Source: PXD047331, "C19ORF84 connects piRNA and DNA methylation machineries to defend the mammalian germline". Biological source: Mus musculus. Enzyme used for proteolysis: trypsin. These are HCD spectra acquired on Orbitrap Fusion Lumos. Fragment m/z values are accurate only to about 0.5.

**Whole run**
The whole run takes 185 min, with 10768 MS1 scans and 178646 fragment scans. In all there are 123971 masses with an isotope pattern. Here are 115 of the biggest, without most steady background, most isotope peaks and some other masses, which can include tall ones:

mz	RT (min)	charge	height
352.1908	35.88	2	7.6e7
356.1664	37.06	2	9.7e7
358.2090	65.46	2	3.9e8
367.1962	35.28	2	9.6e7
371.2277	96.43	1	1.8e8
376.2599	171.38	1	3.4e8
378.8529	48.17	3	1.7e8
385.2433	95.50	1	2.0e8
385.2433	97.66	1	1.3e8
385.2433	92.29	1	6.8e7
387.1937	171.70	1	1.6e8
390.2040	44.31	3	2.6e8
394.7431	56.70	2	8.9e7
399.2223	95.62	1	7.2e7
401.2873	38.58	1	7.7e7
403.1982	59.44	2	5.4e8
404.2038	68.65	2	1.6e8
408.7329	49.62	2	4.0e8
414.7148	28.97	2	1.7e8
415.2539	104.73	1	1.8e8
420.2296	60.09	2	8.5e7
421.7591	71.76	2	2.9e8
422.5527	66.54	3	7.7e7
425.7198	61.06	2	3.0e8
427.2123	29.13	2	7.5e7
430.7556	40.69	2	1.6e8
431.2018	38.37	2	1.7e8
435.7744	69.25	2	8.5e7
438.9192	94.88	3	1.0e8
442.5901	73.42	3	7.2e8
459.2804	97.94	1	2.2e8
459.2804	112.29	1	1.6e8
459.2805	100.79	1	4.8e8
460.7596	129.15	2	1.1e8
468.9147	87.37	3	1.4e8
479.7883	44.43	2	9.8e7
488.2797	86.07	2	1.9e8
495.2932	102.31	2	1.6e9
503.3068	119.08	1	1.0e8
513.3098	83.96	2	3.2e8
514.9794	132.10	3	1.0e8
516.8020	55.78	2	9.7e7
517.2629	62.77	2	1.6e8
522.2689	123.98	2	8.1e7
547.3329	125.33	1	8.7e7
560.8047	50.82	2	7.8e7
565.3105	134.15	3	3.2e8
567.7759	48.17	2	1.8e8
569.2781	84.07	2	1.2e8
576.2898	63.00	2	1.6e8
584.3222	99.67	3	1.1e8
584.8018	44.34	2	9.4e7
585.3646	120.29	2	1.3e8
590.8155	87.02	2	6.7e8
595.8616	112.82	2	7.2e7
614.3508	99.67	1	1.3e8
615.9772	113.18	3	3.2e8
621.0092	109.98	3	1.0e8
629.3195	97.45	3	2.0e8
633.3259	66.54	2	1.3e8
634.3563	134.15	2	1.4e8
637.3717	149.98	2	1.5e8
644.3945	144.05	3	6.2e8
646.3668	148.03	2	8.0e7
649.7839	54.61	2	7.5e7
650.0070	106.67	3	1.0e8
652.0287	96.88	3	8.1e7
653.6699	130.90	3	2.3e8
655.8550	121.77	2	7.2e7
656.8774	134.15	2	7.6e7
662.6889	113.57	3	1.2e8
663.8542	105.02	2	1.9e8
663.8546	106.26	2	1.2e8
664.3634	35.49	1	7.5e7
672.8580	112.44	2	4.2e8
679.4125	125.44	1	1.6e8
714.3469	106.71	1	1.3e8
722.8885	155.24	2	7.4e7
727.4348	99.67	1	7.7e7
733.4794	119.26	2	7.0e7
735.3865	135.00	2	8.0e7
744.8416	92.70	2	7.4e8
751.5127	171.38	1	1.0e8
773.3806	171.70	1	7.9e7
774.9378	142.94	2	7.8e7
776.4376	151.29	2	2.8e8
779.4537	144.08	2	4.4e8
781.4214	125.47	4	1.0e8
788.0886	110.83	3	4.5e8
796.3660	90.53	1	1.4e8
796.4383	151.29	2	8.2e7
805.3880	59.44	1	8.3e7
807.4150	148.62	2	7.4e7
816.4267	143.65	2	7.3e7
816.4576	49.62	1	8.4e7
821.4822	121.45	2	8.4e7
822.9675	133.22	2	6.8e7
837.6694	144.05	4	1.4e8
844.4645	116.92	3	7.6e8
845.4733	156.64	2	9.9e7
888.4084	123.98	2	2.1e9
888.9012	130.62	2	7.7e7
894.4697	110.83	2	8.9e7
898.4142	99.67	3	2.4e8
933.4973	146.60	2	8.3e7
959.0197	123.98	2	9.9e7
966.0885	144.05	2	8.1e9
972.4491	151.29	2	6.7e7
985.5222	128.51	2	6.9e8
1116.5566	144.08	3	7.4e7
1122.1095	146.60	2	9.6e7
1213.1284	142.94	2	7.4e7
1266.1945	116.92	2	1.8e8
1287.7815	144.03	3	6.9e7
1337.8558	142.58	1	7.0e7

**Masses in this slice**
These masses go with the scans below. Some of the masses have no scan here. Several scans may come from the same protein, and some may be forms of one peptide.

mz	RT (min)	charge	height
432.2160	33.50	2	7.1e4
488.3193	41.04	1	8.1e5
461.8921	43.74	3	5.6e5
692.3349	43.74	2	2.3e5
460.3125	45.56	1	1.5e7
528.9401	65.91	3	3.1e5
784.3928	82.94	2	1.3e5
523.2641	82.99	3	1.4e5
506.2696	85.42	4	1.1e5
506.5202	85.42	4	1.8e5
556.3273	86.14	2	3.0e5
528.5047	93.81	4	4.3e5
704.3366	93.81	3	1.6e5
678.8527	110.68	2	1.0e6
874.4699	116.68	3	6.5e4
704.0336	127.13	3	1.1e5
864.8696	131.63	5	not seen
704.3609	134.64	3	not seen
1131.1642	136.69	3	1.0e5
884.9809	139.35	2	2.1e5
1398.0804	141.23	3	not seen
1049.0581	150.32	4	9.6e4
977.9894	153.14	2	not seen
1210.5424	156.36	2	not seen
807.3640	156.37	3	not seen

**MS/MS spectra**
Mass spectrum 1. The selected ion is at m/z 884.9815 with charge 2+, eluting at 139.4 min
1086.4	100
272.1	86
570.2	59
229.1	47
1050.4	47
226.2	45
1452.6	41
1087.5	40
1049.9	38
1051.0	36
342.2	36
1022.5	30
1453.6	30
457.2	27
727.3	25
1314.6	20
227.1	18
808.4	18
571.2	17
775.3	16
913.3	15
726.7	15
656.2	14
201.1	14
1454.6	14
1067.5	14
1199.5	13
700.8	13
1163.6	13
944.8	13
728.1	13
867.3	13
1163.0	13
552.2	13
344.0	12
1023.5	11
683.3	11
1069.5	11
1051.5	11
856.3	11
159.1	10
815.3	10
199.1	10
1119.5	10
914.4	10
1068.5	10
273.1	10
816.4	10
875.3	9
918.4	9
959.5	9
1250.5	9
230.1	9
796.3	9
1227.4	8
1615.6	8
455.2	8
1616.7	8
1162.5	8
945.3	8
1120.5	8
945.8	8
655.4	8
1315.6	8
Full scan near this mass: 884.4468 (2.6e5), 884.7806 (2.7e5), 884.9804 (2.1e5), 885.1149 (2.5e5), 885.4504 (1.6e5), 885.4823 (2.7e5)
Assignment: ILDIDIPM[Oxidation]SVGVIDPR [probable, 90%]
Annotated peaks: 199.1 a(2)+; 227.1 b(2)+; 272.1 y(2)+; 342.2 b(3)+; 455.2 b(4)+; 552.2 b(5)-H2O+; 570.2 b(5)+; 571.2 b(5)+ isotope; 655.4 a(6)+; 656.2 y(6)+; 683.3 b(6)+; 1069.5 y(10)-NH3+; 1086.4 y(10)+; 1087.5 y(10)+ isotope; 1199.5 y(11)+; 1314.6 y(12)+; 1315.6 y(12)+ isotope

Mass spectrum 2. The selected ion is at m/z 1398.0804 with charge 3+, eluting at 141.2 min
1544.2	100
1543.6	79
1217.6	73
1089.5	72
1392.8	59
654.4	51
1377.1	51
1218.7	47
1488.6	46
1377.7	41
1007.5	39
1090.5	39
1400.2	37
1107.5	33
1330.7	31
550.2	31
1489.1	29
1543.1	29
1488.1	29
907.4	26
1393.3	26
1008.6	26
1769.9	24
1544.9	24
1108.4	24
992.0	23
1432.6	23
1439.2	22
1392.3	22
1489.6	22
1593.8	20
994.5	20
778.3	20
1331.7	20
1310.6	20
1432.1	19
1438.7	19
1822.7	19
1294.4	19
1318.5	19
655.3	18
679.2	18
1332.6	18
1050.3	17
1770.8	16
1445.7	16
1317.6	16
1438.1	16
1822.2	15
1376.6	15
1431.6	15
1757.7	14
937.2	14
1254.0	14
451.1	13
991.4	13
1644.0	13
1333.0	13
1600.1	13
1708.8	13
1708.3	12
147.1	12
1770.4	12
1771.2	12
Assignment: NAQHVEVESIPLPDM[Oxidation]PHAPSNILIQDIPLPGAQPPSILK [probable, 90%]
Annotated peaks: 147.1 y(1)+; 451.1 b(4)+; 550.2 b(5)+; 654.4 y(6)+; 655.3 y(6)+ isotope; 679.2 b(6)+; 778.3 b(7)+; 907.4 b(8)+; 991.4 b(18)++; 994.5 b(9)+; 1007.5 y(10)+; 1008.6 y(10)+ isotope; 1089.5 b(10)-H2O+; 1090.5 b(10)-H2O+ isotope; 1107.5 b(10)+; 1108.4 b(10)+ isotope; 1217.6 y(12)+; 1218.7 y(12)+ isotope; 1254.0 b(23)++; 1310.6 b(24)++; 1317.6 b(12)+; 1330.7 y(13)+; 1331.7 y(13)+ isotope; 1392.3 prec-H2O+++; 1432.1 b(26)++; 1438.7 y(27)++; 1445.7 y(14)+; 1488.6 b(27)++; 1543.6 y(29)++; 1593.8 b(29)++; 1600.1 y(30)++; 1708.3 y(32)++; 1757.7 y(33)++; 1769.9 b(33)++; 1822.2 y(34)++

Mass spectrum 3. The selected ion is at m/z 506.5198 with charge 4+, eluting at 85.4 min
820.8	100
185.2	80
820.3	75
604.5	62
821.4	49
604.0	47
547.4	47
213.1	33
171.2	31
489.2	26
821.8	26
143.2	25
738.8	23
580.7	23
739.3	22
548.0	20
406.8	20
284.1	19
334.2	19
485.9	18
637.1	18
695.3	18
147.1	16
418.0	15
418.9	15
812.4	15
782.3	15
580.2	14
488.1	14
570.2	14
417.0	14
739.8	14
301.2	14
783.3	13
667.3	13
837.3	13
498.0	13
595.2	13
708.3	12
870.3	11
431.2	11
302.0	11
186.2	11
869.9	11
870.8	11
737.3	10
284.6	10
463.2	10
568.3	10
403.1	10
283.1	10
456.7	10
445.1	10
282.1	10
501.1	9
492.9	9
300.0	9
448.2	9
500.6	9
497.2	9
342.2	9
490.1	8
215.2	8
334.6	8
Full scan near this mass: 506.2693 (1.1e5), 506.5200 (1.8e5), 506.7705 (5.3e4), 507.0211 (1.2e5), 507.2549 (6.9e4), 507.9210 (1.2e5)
Assignment: IVAVYSGHQWVDVHGVQK selected as M+1 [confident, 99%]
Annotated peaks: 147.1 y(1)+; 185.2 a(2)+; 213.1 b(2)+; 284.1 b(3)+; 431.2 y(4)+; 547.4 y(14)+++; 568.3 y(5)+; 604.0 y(16)+++; 667.3 y(6)+; 695.3 y(12)++; 738.8 y(13)++; 782.3 y(7)+; 820.8 y(14)++; 869.9 y(15)++

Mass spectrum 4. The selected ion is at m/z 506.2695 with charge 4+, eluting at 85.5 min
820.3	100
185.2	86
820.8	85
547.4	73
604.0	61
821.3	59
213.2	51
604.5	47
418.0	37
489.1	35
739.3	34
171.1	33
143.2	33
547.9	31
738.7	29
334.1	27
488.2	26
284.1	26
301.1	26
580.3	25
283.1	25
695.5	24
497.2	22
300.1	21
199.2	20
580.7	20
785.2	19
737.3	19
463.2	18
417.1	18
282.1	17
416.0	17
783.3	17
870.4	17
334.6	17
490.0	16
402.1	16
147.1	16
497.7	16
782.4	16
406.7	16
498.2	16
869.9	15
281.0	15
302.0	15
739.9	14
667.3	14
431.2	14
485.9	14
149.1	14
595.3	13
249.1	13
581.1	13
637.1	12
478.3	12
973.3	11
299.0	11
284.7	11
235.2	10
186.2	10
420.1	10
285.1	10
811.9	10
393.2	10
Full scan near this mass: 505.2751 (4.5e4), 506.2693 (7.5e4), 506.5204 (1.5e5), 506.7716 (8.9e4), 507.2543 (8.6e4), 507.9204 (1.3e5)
Assignment: IVAVYSGHQWVDVHGVQK [confident, 99%]
Annotated peaks: 147.1 y(1)+; 185.2 a(2)+; 213.2 b(2)+; 284.1 b(3)+; 431.2 y(4)+; 478.3 b(9)++; 547.4 y(14)+++; 604.0 y(16)+++; 667.3 y(6)+ or y(11)++; 695.5 y(12)++; 739.3 y(13)++; 782.4 y(7)+; 820.3 y(14)++; 869.9 y(15)++

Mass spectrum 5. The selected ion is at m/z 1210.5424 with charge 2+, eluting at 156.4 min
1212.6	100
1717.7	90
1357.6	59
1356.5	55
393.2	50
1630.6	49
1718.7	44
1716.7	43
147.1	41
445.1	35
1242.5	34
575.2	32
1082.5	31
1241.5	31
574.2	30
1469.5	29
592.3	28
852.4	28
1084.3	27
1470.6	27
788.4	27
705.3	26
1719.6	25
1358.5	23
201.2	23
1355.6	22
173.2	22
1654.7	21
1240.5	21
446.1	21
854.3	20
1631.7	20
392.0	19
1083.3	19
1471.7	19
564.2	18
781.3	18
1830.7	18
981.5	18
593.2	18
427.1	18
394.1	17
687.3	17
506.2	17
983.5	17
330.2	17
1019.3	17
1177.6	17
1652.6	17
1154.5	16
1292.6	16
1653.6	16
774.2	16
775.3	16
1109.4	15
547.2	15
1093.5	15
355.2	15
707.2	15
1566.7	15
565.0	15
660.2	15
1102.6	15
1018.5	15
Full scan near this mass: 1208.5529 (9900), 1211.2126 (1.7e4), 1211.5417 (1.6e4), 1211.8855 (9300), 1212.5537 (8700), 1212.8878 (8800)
Assignment: SIEDFLSC[Carbamidomethyl]LDSATEAC[Carbamidomethyl]DIM[Oxidation]VK [confident, 99%]
Annotated peaks: 147.1 y(1)+; 173.2 a(2)+; 201.2 b(2)+; 330.2 b(3)+; 393.2 y(3)+; 394.1 y(3)+ isotope; 427.1 b(4)-H2O+; 445.1 b(4)+; 506.2 y(4)+; 564.2 a(5)+; 574.2 b(5)-H2O+; 592.3 b(5)+; 687.3 b(6)-H2O+; 705.3 b(6)+; 774.2 b(7)-H2O+; 781.3 y(6)+; 852.4 y(7)+; 981.5 y(8)+; 1082.5 y(9)+; 1083.3 y(9)+ isotope; 1240.5 y(11)+; 1355.6 y(12)+

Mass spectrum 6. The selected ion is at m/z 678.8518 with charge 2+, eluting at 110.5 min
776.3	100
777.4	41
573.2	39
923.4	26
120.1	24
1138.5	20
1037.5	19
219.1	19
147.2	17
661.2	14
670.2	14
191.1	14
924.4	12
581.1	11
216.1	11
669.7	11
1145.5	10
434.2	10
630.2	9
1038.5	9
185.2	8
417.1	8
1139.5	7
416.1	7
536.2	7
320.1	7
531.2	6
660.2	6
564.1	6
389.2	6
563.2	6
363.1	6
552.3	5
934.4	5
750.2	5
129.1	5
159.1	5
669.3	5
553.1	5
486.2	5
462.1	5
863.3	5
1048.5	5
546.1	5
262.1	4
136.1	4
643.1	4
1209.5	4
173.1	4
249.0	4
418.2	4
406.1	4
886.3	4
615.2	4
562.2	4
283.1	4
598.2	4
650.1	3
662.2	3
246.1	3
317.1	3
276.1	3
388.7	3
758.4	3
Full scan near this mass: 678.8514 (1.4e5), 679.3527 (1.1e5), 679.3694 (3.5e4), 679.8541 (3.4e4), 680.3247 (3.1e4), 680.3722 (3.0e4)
Assignment: FATNFPFNTAVK [confident, 99%]
Annotated peaks: 129.1 y(1)-H2O+; 147.2 y(1)+; 191.1 a(2)+; 219.1 b(2)+; 246.1 y(2)+; 317.1 y(3)+; 320.1 b(3)+; 388.7 y(7)++; 406.1 a(4)+; 416.1 b(4)-H2O+; 417.1 b(4)-NH3+; 434.2 b(4)+; 563.2 b(5)-H2O+; 564.1 b(5)-NH3+; 581.1 b(5)+; 660.2 b(6)-H2O+; 661.2 b(6)-NH3+; 669.7 prec-H2O++; 758.4 y(7)-H2O+; 776.3 y(7)+; 777.4 y(7)+ isotope; 923.4 y(8)+; 924.4 y(8)+ isotope; 1037.5 y(9)+; 1038.5 y(9)+ isotope; 1138.5 y(10)+; 1139.5 y(10)+ isotope; 1209.5 y(11)+

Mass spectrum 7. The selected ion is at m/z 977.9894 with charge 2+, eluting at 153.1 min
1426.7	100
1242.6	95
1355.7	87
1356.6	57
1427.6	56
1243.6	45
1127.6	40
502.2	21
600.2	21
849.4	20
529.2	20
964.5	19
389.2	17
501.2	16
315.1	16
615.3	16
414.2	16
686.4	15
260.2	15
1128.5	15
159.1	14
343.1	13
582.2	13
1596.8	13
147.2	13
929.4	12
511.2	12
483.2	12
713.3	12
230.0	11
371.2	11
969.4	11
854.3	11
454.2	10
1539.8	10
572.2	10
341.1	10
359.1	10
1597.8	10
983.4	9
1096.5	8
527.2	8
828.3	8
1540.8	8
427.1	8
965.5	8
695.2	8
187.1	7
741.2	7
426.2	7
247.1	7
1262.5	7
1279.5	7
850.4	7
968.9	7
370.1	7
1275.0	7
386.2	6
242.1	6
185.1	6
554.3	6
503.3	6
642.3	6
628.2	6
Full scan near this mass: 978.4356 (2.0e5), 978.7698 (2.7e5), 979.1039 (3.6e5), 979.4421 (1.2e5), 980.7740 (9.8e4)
Assignment: GEN[Deamidated]GGLALDYDYALLELK [probable, 95%]
Annotated peaks: 147.2 y(1)+; 159.1 a(2)+; 187.1 b(2)+; 242.1 y(2)-H2O+; 260.2 y(2)+; 341.1 b(4)-H2O+; 359.1 b(4)+; 371.2 y(3)-H2O+; 389.2 y(3)+; 501.2 a(6)+; 502.2 y(4)+; 503.3 y(4)+ isotope; 511.2 b(6)-H2O+; 529.2 b(6)+; 572.2 a(7)+; 582.2 b(7)-H2O+; 600.2 b(7)+; 615.3 y(5)+; 686.4 y(6)+; 695.2 b(8)-H2O+; 713.3 b(8)+; 828.3 b(9)+; 849.4 y(7)+; 850.4 y(7)+ isotope; 964.5 y(8)+; 965.5 y(8)+ isotope; 968.9 prec-H2O++; 1127.6 y(9)+; 1128.5 y(9)+ isotope; 1242.6 y(10)+; 1243.6 y(10)+ isotope; 1355.7 y(11)+; 1356.6 y(11)+ isotope; 1426.7 y(12)+; 1427.6 y(12)+ isotope; 1539.8 y(13)+; 1540.8 y(13)+ isotope; 1596.8 y(14)+; 1597.8 y(14)+ isotope

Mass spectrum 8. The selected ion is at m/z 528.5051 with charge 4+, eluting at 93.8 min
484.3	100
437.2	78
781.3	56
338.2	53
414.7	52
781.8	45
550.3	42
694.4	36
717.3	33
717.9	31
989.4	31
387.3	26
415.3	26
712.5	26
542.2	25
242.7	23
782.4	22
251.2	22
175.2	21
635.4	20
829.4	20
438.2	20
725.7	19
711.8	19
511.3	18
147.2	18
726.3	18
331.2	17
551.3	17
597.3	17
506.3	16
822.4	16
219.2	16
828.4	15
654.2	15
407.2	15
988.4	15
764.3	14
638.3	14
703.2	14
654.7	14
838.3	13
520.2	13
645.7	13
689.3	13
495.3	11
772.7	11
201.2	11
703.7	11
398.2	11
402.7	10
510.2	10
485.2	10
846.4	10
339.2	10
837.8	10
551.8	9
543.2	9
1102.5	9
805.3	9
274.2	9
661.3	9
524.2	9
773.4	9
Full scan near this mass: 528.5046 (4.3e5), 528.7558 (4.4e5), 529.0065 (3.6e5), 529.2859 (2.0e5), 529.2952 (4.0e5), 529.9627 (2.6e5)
Assignment: IHFSGFDNDRDEQLVYR [confident, 99%]
Annotated peaks: 175.2 y(1)+; 219.2 y(3)++; 251.2 b(2)+; 338.2 y(2)+; 398.2 b(3)+; 402.7 b(7)++; 437.2 y(3)+; 438.2 y(3)+ isotope; 542.2 b(5)+; 543.2 b(5)+ isotope; 550.3 y(4)+; 551.3 y(4)+ isotope; 597.3 y(9)++; 654.2 y(10)++; 689.3 b(6)+; 711.8 y(11)++; 717.3 b(12)++; 781.3 b(13)++

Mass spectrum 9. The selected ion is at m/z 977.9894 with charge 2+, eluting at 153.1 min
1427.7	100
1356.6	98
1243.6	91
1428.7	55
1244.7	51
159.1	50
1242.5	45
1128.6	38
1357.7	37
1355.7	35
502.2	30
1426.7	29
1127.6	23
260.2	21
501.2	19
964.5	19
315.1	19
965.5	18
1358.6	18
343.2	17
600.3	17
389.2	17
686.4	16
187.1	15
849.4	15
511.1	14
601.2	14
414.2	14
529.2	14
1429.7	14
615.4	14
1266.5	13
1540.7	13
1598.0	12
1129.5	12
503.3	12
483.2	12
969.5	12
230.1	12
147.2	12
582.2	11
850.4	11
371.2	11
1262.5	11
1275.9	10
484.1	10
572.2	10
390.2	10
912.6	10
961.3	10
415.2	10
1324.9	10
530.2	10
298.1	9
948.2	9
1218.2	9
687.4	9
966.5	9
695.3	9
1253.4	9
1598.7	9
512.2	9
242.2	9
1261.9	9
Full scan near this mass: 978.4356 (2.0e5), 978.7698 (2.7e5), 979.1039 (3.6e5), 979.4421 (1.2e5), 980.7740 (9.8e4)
The same precursor as scan 7 and at about the same time. Shared peaks include that scan's y(5)+, y(6)+, y(7)+, y(8)+, y(9)+, y(10)+, y(11)+ and y(12)+.
Assignment: GEN[Deamidated]GGLALDYDYALLELK [likely, 70%]
Annotated peaks: 147.2 y(1)+; 159.1 a(2)+; 187.1 b(2)+; 242.2 y(2)-H2O+; 260.2 y(2)+; 371.2 y(3)-H2O+; 389.2 y(3)+; 501.2 a(6)+; 502.2 y(4)+; 503.3 y(4)+ isotope; 511.1 b(6)-H2O+; 529.2 b(6)+; 572.2 a(7)+; 582.2 b(7)-H2O+; 600.3 b(7)+; 615.4 y(5)+; 686.4 y(6)+; 695.3 b(8)-H2O+; 849.4 y(7)+; 964.5 y(8)+; 1127.6 y(9)+; 1242.5 y(10)+; 1355.7 y(11)+; 1426.7 y(12)+

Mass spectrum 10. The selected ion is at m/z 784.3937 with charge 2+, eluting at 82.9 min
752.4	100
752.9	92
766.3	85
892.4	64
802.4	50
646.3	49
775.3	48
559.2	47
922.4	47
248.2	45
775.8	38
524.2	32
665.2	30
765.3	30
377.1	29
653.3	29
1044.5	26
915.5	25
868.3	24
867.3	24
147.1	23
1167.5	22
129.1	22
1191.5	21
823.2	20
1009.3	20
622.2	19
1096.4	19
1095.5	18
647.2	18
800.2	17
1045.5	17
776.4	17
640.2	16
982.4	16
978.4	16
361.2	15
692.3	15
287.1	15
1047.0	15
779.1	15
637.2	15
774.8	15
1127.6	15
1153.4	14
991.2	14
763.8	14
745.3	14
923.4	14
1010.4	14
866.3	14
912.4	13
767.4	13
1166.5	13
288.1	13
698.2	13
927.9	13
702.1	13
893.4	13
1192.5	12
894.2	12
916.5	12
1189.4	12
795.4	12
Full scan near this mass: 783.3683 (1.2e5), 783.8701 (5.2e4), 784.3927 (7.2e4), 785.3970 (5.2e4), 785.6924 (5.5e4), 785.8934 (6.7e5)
Assignment: [Gln->pyro-Glu]-QQHM[Oxidation]ELGVSPTITK [confident, 99%]
Annotated peaks: 129.1 y(1)-H2O+; 147.1 y(1)+; 248.2 y(2)+; 361.2 y(3)+; 377.1 b(3)+; 524.2 b(4)+; 559.2 y(5)+; 646.3 y(6)+; 647.2 y(6)+ isotope; 653.3 b(5)+; 665.2 y(12)++; 745.3 y(7)+; 766.3 b(6)+; 767.4 b(6)+ isotope; 775.3 prec-H2O++; 802.4 y(8)+; 823.2 b(7)+; 915.5 y(9)+; 916.5 y(9)+ isotope; 922.4 b(8)+; 923.4 b(8)+ isotope; 1009.3 b(9)+; 1010.4 b(9)+ isotope; 1044.5 y(10)+; 1045.5 y(10)+ isotope; 1189.4 b(11)-H2O+; 1191.5 y(11)+; 1192.5 y(11)+ isotope

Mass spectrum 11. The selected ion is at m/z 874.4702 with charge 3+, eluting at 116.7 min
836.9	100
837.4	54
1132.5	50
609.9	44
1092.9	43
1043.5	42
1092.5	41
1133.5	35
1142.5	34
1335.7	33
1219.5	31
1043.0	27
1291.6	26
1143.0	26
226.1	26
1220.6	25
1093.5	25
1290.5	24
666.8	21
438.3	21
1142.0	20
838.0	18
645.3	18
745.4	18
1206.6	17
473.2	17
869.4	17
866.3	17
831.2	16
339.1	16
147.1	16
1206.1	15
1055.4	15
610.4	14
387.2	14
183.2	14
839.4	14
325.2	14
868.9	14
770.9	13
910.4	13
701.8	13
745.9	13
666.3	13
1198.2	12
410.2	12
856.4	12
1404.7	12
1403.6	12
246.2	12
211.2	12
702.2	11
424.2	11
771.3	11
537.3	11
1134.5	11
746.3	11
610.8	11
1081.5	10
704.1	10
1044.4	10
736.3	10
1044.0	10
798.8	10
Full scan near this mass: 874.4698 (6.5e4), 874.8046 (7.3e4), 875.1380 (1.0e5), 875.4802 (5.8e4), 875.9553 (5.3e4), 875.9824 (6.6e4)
Assignment: IPQVVSENTIHLASPTFQADAGVVK [confident, 99%]
Annotated peaks: 147.1 y(1)+; 183.2 a(2)+; 211.2 b(2)+; 246.2 y(2)+; 339.1 b(3)+; 410.2 a(4)+; 438.3 b(4)+; 473.2 y(5)+; 537.3 b(5)+; 609.9 b(11)++; 610.4 y(12)++; 666.3 b(12)++; 701.8 b(13)++; 736.3 b(7)-NH3+ or b(14)-H2O++; 745.4 b(14)++; 770.9 y(15)++; 836.9 y(24)+++; 839.4 a(8)+; 1043.5 y(20)++; 1081.5 b(10)+; 1092.9 y(21)++; 1132.5 y(11)+; 1133.5 y(11)+ isotope; 1142.5 y(22)++; 1206.6 y(23)++; 1219.5 y(12)+; 1220.6 y(12)+ isotope; 1290.5 y(13)+; 1403.6 y(14)+; 1404.7 y(14)+ isotope

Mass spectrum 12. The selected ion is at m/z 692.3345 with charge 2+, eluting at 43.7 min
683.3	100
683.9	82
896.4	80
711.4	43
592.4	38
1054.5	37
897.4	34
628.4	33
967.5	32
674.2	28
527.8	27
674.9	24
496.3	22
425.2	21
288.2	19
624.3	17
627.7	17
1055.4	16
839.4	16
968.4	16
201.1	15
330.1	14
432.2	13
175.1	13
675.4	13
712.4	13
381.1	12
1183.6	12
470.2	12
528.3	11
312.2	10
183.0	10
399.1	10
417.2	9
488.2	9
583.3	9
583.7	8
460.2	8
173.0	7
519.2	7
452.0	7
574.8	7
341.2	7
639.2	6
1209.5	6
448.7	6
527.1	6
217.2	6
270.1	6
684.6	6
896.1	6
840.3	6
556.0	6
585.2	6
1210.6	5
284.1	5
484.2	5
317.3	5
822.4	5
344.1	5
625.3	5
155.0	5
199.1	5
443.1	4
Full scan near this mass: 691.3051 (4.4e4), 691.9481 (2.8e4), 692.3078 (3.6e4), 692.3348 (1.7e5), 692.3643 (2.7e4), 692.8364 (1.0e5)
Assignment: EAESAGQSQAHLR [confident, 99%]
Annotated peaks: 173.0 a(2)+; 175.1 y(1)+; 183.0 b(2)-H2O+; 201.1 b(2)+; 270.1 y(2)-H2O+; 288.2 y(2)+; 312.2 b(3)-H2O+; 330.1 b(3)+; 399.1 b(4)-H2O+; 417.2 b(4)+; 425.2 y(3)+; 448.7 y(8)++; 460.2 a(5)+; 470.2 b(5)-H2O+; 484.2 y(9)++; 488.2 b(5)+; 496.3 y(4)+; 527.1 b(6)-H2O+; 527.8 y(10)++; 583.3 y(11)-H2O++; 592.4 y(11)++; 624.3 y(5)+; 625.3 y(5)+ isotope; 627.7 y(12)++; 683.3 prec-H2O++; 711.4 y(6)+; 712.4 y(6)+ isotope; 822.4 y(7)-NH3+; 839.4 y(7)+; 840.3 y(7)+ isotope; 896.4 y(8)+; 897.4 y(8)+ isotope; 967.5 y(9)+; 968.4 y(9)+ isotope; 1054.5 y(10)+; 1055.4 y(10)+ isotope; 1183.6 y(11)+; 1209.5 b(12)+; 1210.6 b(12)+ isotope

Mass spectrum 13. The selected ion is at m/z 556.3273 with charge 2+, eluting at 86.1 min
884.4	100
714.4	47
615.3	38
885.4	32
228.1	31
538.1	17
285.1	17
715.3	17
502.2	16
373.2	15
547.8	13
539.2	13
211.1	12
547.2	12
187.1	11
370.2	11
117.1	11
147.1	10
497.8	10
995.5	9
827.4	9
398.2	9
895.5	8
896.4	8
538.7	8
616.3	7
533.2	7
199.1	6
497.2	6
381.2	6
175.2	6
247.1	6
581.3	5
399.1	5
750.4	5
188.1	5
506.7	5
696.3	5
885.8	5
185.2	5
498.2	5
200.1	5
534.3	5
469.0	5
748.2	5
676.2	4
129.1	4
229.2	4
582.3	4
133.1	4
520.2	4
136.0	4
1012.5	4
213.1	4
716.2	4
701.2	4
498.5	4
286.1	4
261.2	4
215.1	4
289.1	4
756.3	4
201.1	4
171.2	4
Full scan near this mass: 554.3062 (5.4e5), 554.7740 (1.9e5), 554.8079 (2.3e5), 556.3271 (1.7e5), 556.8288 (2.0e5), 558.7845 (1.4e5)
Assignment: VQGLVLEPTR [confident, 99%]
Annotated peaks: 175.2 y(1)+; 211.1 b(2)-NH3+; 228.1 b(2)+; 285.1 b(3)+; 370.2 a(4)+; 373.2 y(3)+; 381.2 b(4)-NH3+; 398.2 b(4)+; 497.2 b(5)+; 497.8 y(9)-H2O++; 502.2 y(4)+; 506.7 y(9)++; 547.2 prec-H2O++; 615.3 y(5)+; 616.3 y(5)+ isotope; 714.4 y(6)+; 715.3 y(6)+ isotope; 827.4 y(7)+; 884.4 y(8)+; 885.4 y(8)+ isotope; 995.5 y(9)-NH3+; 1012.5 y(9)+

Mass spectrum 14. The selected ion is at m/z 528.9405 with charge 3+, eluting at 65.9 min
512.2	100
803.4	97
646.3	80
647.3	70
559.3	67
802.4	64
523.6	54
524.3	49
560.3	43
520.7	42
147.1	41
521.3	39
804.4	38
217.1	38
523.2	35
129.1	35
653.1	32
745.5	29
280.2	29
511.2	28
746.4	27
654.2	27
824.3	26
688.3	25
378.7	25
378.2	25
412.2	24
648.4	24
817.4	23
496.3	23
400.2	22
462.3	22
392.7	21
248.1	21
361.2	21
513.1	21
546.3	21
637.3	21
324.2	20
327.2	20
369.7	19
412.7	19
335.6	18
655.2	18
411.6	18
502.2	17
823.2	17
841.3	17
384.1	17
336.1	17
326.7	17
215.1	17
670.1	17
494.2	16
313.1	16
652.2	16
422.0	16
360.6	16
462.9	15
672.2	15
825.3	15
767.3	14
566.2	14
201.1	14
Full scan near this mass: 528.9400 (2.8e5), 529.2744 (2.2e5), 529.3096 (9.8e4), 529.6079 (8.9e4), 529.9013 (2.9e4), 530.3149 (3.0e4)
Compared with scan 10, the neutral mass is about 17.03 Da heavier. Shared peaks include that scan's y(1)+, y(2)+, y(3)+, y(5)+, y(6)+, y(7)+ and y(8)+. Shifted by that mass: scan 10's b(5)+ to 670.1.
Assignment: QQHM[Oxidation]ELGVSPTITK [confident, 99%]
Annotated peaks: 129.1 y(1)-H2O+; 147.1 y(1)+; 248.1 y(2)+; 280.2 y(5)++; 335.6 b(5)++; 361.2 y(3)+; 411.6 b(7)-H2O++; 462.3 y(4)+; 559.3 y(5)+; 646.3 y(6)+; 652.2 b(5)-H2O+; 670.1 b(5)+; 745.5 y(7)+; 802.4 y(8)+

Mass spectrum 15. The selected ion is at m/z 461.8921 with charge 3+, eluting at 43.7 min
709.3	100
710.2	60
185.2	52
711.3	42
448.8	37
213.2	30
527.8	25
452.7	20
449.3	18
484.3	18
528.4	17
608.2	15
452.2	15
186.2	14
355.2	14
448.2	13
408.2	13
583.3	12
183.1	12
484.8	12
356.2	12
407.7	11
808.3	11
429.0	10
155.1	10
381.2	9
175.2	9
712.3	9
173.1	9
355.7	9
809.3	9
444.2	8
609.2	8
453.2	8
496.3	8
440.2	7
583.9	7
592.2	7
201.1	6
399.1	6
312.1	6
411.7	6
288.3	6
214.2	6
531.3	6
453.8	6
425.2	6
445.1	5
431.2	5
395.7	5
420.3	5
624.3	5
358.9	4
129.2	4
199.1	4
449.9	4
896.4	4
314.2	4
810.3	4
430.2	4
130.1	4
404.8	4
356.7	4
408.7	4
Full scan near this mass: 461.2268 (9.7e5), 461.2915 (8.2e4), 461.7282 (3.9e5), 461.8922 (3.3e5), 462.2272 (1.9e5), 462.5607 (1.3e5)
The same neutral mass as scan 12, at another charge and at about the same time. Shared peaks include that scan's y(3)+, y(4)+, y(5)+, y(8)+, y(8)++, y(9)++, y(10)++ and y(11)++.
Assignment: EAESAGQSQAHLR [confident, 99%]
Annotated peaks: 173.1 a(2)+; 175.2 y(1)+; 183.1 b(2)-H2O+; 201.1 b(2)+; 213.2 y(3)++; 288.3 y(2)+; 312.1 b(3)-H2O+; 399.1 b(4)-H2O+; 408.2 y(3)-NH3+; 420.3 y(7)++; 425.2 y(3)+; 448.8 y(8)++; 484.3 y(9)++; 496.3 y(4)+; 527.8 y(10)++; 592.2 y(11)++; 624.3 y(5)+; 896.4 y(8)+

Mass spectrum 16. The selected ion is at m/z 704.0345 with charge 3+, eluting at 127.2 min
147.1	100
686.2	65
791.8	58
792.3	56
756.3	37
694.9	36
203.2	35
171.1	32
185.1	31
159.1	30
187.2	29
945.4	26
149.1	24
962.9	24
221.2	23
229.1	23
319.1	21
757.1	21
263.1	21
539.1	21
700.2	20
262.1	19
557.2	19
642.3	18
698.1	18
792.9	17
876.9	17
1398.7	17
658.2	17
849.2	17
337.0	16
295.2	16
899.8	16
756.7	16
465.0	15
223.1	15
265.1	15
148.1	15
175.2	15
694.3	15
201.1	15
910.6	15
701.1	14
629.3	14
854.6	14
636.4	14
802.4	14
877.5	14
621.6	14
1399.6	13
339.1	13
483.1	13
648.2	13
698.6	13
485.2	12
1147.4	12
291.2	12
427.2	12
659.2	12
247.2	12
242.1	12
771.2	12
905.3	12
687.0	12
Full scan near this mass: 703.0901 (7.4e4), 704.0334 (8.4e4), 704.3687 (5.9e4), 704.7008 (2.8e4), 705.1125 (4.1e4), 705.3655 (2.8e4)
Assignment: GENGGLALDYDYALLELKR [confident, 99%]
Annotated peaks: 159.1 a(2)+; 175.2 y(1)+; 187.2 b(2)+; 642.3 y(10)++ or y(17)+++; 658.2 y(5)+; 694.3 b(8)-H2O+; 698.1 prec-H2O+++; 700.2 y(11)++; 756.3 y(12)++; 791.8 y(13)++; 876.9 y(15)++; 962.9 y(17)++; 1398.7 y(11)+; 1399.6 y(11)+ isotope

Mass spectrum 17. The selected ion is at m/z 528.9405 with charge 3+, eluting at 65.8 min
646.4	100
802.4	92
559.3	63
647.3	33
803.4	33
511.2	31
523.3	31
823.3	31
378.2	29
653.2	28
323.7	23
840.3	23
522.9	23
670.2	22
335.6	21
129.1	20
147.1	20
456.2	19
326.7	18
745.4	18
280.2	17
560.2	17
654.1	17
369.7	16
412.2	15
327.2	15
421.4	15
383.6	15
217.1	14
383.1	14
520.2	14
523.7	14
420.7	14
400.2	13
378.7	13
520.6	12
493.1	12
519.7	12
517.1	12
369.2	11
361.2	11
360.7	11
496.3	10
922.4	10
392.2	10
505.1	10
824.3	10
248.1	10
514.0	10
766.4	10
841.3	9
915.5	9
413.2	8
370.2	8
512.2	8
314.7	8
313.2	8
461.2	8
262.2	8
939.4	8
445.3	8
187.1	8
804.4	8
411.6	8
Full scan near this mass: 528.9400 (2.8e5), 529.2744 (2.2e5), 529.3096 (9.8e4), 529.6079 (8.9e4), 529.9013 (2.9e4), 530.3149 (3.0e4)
Same precursor as scan 14 and at about the same time. Recurring here: that scan's y(1)+, y(2)+, y(3)+, y(5)+, y(5)++, y(6)+, y(7)+ and y(8)+.
Assignment: QQHM[Oxidation]ELGVSPTITK [confident, 99%]
Annotated peaks: 129.1 y(1)-H2O+ or b(2)++; 147.1 y(1)+; 248.1 y(2)+; 280.2 y(5)++; 323.7 y(6)++; 335.6 b(5)++; 361.2 y(3)+; 392.2 b(6)++; 411.6 b(7)-H2O++; 420.7 b(7)++; 445.3 y(4)-NH3+; 461.2 b(8)-H2O++; 559.3 y(5)+; 560.2 y(5)+ isotope; 646.4 y(6)+; 647.3 y(6)+ isotope; 653.2 b(5)-NH3+; 670.2 b(5)+; 745.4 y(7)+; 802.4 y(8)+; 803.4 y(8)+ isotope; 840.3 b(7)+; 841.3 b(7)+ isotope; 915.5 y(9)+; 939.4 b(8)+

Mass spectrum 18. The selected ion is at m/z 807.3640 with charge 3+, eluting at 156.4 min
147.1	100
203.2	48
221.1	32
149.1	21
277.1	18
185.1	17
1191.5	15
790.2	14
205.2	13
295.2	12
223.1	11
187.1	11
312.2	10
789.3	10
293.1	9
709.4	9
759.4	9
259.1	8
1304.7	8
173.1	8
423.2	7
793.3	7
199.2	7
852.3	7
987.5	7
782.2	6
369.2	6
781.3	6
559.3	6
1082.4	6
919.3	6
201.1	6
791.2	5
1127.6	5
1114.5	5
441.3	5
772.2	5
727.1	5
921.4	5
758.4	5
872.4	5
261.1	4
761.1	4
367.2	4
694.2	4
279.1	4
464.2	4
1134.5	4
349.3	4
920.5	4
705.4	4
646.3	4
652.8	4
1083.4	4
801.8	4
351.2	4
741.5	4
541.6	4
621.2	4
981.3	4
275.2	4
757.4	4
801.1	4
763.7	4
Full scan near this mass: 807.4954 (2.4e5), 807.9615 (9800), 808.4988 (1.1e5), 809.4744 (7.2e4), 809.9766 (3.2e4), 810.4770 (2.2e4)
Same neutral mass as scan 5, in a different charge state and at about the same time. Shared peaks include that scan's b(2)+, b(6)+, y(1)+, y(6)+, y(7)+ and y(9)+.
Assignment: SIEDFLSC[Carbamidomethyl]LDSATEAC[Carbamidomethyl]DIM[Oxidation]VK [probable, 90%]
Annotated peaks: 147.1 y(1)+; 173.1 a(2)+; 201.1 b(2)+; 223.1 b(4)++; 312.2 b(3)-H2O+; 705.4 b(6)+; 781.3 y(6)+; 852.3 y(7)+; 1082.4 y(9)+; 1083.4 y(9)+ isotope

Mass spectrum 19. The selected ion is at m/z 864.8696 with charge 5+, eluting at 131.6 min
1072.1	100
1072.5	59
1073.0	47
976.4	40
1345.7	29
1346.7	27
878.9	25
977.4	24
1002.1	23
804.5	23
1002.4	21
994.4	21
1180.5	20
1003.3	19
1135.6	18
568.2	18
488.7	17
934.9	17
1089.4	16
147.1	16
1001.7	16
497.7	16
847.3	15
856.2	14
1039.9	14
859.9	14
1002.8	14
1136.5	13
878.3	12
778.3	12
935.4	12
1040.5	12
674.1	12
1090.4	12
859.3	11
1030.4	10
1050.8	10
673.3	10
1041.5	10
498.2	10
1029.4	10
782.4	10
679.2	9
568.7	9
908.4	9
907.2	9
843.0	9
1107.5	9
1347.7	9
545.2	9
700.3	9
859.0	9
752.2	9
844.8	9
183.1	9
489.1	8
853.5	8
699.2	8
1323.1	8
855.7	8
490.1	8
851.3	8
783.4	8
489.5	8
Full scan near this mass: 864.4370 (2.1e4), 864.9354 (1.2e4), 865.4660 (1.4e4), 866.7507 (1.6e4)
Relative to scan 2, the neutral mass is about 128.09 Da heavier. Shared peaks include scan 2's b(6)+, b(7)+, b(8)+, b(9)+, b(10)+ and y(1)+. Shifted by that mass: scan 2's y(6)+ to 782.4 (y(7)+ here), y(10)+ to 1135.6 (y(11)+ here), y(12)+ to 1345.7 (y(13)+ here).
Assignment: NAQHVEVESIPLPDM[Oxidation]PHAPSNILIQDIPLPGAQPPSILKK [probable, 90%]
Annotated peaks: 147.1 y(1)+; 497.7 b(9)++; 679.2 b(6)+; 778.3 b(7)+; 782.4 y(7)+; 851.3 y(16)++; 907.2 b(8)+; 976.4 b(9)-H2O+; 977.4 b(9)-H2O+ isotope; 994.4 b(9)+; 1002.1 y(28)+++; 1039.9 b(19)++ or y(29)+++; 1072.1 y(30)+++; 1089.4 b(10)-H2O+; 1090.4 b(10)-H2O+ isotope; 1107.5 b(10)+; 1135.6 y(11)+; 1136.5 y(11)+ isotope; 1180.5 b(33)+++; 1323.1 y(25)++; 1345.7 y(13)+; 1346.7 y(13)+ isotope

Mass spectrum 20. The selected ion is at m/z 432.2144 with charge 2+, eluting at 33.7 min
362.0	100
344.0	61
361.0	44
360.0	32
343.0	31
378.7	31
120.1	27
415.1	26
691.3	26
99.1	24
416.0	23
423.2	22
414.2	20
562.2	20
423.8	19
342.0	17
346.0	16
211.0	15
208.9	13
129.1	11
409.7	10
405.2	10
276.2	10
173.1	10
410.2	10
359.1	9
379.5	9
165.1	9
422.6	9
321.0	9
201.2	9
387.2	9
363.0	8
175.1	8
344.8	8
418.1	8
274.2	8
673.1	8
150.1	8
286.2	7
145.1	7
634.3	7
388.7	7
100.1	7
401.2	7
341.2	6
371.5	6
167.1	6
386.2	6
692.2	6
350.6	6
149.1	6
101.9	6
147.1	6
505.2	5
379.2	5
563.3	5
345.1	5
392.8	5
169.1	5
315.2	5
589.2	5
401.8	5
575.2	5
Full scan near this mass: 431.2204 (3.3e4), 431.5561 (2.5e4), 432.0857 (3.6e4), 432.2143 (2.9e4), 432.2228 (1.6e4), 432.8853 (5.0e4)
Assignment: ATEGSGSVR [confident, 99%]
Annotated peaks: 145.1 a(2)+; 173.1 b(2)+; 175.1 y(1)+; 274.2 y(2)+ or a(3)+; 341.2 b(4)-H2O+; 359.1 b(4)+; 361.0 y(3)+; 401.2 y(4)-NH3+; 418.1 y(4)+; 423.2 prec-H2O++; 505.2 y(5)+; 562.2 y(6)+; 563.3 y(6)+ isotope; 691.3 y(7)+; 692.2 y(7)+ isotope

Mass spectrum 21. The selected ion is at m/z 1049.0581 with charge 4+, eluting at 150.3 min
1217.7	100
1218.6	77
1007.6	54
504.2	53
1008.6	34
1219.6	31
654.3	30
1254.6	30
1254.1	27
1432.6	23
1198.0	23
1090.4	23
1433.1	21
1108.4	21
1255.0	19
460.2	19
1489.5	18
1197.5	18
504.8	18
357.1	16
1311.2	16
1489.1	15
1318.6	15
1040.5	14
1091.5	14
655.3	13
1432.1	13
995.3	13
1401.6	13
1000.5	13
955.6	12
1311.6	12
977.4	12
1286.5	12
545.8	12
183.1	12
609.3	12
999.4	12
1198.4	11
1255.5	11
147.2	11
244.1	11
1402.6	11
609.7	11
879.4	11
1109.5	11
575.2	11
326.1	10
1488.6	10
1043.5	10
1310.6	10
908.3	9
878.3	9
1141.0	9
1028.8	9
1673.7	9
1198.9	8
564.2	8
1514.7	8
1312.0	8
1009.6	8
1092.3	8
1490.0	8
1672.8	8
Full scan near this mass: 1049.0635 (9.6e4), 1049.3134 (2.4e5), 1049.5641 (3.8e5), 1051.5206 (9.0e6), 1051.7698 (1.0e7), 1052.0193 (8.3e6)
Relative to scan 2, this peptide measures about 0.98 Da heavier. The peaks in common include that scan's b(23)++, b(24)++, b(26)++, y(1)+, y(6)+, y(10)+ and y(12)+.
Assignment: N[Deamidated]AQHVEVESIPLPDM[Oxidation]PHAPSNILIQDIPLPGAQPPSILK [possible, 50%]; NAQ[Deamidated]HVEVESIPLPDM[Oxidation]PHAPSNILIQDIPLPGAQPPSILK [unlikely, 20%]
The peaks do not settle the modification site.
Annotated peaks for the first candidate: 147.2 y(1)+; 460.2 y(4)+; 504.2 y(10)++; 609.3 y(12)++; 654.3 y(6)+; 655.3 y(6)+ isotope; 908.3 b(8)+; 977.4 b(9)-H2O+; 995.3 b(9)+; 1007.6 y(10)+; 1008.6 y(10)+ isotope; 1040.5 b(19)++; 1090.4 b(10)-H2O+; 1091.5 b(10)-H2O+ isotope; 1108.4 b(10)+; 1109.5 b(10)+ isotope; 1141.0 b(21)++; 1198.0 b(22)++; 1217.7 y(12)+; 1218.6 y(12)+ isotope; 1254.1 b(23)++; 1310.6 b(24)++; 1318.6 b(12)+; 1432.6 b(26)++; 1489.1 b(27)++

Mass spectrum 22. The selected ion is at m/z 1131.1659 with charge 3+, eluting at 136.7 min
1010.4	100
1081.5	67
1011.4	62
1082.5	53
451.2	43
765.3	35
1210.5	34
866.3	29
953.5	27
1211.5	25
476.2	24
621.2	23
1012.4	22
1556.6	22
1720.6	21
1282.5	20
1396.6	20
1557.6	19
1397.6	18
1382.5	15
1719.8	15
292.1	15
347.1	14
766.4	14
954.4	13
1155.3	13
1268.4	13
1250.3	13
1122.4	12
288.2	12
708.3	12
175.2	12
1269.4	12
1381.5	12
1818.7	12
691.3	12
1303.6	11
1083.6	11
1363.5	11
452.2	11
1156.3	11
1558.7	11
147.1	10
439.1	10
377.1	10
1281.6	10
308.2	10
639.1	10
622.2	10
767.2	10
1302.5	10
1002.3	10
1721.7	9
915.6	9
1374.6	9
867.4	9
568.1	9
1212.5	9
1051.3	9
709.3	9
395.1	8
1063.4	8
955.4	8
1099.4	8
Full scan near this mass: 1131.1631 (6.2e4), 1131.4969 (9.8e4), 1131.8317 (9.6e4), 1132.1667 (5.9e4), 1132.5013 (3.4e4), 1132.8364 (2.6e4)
Assignment: FC[Carbamidomethyl]SVSEESNDLLYQYC[Carbamidomethyl]DAEAGSTGSGIYLR [confident, 99%]
Annotated peaks: 175.2 y(1)+; 288.2 y(2)+; 308.2 b(2)+; 377.1 b(3)-H2O+; 395.1 b(3)+; 451.2 y(3)+; 452.2 y(3)+ isotope; 476.2 b(4)-H2O+; 621.2 y(5)+; 622.2 y(5)+ isotope; 691.3 y(6)-NH3+ or b(12)++; 708.3 y(6)+; 765.3 y(7)+; 766.4 y(7)+ isotope; 866.3 y(8)+; 867.4 y(8)+ isotope; 953.5 y(9)+; 954.4 y(9)+ isotope; 1010.4 y(10)+; 1011.4 y(10)+ isotope; 1063.4 y(11)-H2O+; 1081.5 y(11)+; 1082.5 y(11)+ isotope; 1155.3 b(10)+; 1156.3 b(10)+ isotope; 1210.5 y(12)+; 1211.5 y(12)+ isotope; 1268.4 b(11)+; 1269.4 b(11)+ isotope; 1281.6 y(13)+; 1363.5 b(12)-H2O+; 1381.5 b(12)+; 1396.6 y(14)+; 1397.6 y(14)+ isotope; 1556.6 y(15)+; 1557.6 y(15)+ isotope; 1719.8 y(16)+

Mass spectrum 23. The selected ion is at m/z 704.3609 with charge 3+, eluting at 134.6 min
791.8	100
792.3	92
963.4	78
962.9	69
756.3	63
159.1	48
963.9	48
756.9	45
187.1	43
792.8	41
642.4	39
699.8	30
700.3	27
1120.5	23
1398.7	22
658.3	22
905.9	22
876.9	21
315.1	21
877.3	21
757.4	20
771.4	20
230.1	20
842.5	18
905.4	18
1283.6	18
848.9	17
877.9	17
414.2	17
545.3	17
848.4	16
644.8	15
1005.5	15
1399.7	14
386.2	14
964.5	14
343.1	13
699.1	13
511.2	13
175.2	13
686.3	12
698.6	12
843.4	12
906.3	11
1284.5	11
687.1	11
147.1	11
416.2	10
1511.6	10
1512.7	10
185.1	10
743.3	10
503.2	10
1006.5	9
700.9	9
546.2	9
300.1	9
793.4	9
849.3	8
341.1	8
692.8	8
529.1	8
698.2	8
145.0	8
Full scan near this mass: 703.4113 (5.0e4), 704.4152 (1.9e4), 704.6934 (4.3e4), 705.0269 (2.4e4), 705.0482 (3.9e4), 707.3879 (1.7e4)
Against scan 16, the neutral mass is about 0.98 Da heavier. The peaks in common include scan 16's b(2)+, y(1)+, y(5)+, y(11)+, y(11)++, y(12)++, y(13)++ and y(15)++.
Assignment: GEN[Deamidated]GGLALDYDYALLELKR [probable, 85%]
Annotated peaks: 159.1 a(2)+; 175.2 y(1)+; 187.1 b(2)+; 341.1 b(4)-H2O+; 386.2 y(6)++; 416.2 y(3)+; 503.2 y(8)++; 511.2 b(6)-H2O+; 529.1 b(6)+; 545.3 y(4)+; 642.4 y(10)++; 658.3 y(5)+; 698.6 prec-H2O+++; 699.8 y(11)++; 756.3 y(12)++; 771.4 y(6)+; 791.8 y(13)++; 842.5 y(7)+; 843.4 y(7)+ isotope; 848.4 b(16)++ or y(14)++; 876.9 y(15)++; 905.9 y(16)++; 963.4 y(17)++; 1005.5 y(8)+; 1006.5 y(8)+ isotope; 1120.5 y(9)+; 1283.6 y(10)+; 1284.5 y(10)+ isotope; 1398.7 y(11)+; 1399.7 y(11)+ isotope; 1511.6 y(12)+; 1512.7 y(12)+ isotope

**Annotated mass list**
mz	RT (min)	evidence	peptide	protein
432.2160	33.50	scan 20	ATEGSGSVR	Ufl1
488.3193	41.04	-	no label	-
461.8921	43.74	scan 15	EAESAGQSQAHLR	Prss35
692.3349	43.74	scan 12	EAESAGQSQAHLR	Prss35
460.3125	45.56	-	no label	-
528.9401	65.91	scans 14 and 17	QQHM[Oxidation]ELGVSPTITK	Prss35
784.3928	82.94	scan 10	[Gln->pyro-Glu]-QQHM[Oxidation]ELGVSPTITK	Prss35
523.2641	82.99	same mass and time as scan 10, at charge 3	[Gln->pyro-Glu]-QQHM[Oxidation]ELGVSPTITK	Prss35
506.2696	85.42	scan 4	IVAVYSGHQWVDVHGVQK	Prss35
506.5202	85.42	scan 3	IVAVYSGHQWVDVHGVQK selected as M+1	Prss35
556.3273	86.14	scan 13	VQGLVLEPTR	Prss35
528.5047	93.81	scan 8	IHFSGFDNDRDEQLVYR	Prss35
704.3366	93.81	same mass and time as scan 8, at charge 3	IHFSGFDNDRDEQLVYR	Prss35
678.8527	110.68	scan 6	FATNFPFNTAVK	Prss35
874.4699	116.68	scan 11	IPQVVSENTIHLASPTFQADAGVVK	Prss35
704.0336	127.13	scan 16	GENGGLALDYDYALLELKR	Prss35
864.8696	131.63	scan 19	NAQHVEVESIPLPDM[Oxidation]PHAPSNILIQDIPLPGAQPPSILKK	Wbp11
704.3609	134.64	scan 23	GEN[Deamidated]GGLALDYDYALLELKR	Prss35
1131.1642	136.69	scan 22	FC[Carbamidomethyl]SVSEESNDLLYQYC[Carbamidomethyl]DAEAGSTGSGIYLR	Prss35
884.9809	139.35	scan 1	ILDIDIPM[Oxidation]SVGVIDPR	Tfcp2
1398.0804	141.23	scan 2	NAQHVEVESIPLPDM[Oxidation]PHAPSNILIQDIPLPGAQPPSILK	Wbp11
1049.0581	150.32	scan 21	N[Deamidated]AQHVEVESIPLPDM[Oxidation]PHAPSNILIQDIPLPGAQPPSILK (uncertain)	Wbp11, if the peptide is right
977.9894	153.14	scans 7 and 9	GEN[Deamidated]GGLALDYDYALLELK	Prss35
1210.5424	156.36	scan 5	SIEDFLSC[Carbamidomethyl]LDSATEAC[Carbamidomethyl]DIM[Oxidation]VK	Ufl1
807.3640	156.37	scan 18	SIEDFLSC[Carbamidomethyl]LDSATEAC[Carbamidomethyl]DIM[Oxidation]VK	Ufl1

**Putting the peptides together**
- Scans 2 and 19: 2 peptides of WW domain-binding protein 11 (Wbp11, Q923D5). These scans cover residues 130-169 of its 641 residues. Scan 21 may belong here too.
- Scans 3, 4, 6, 7, 8, 10, 11, 12, 13, 14, 15, 16, 17, 22 and 23: 10 peptides of Inactive serine protease 35 (Prss35, Q8C0F9). These scans cover residues 34-58, 100-109, 138-149, 209-221, 262-280, 284-297, 303-349 and 362-379 of its 409 residues. Scan 9 may belong here too.
- Scans 5, 18 and 20: 2 peptides of E3 UFM1-protein ligase 1 (Ufl1, Q8CCJ3). These scans cover residues 425-433 and 633-653 of its 793 residues.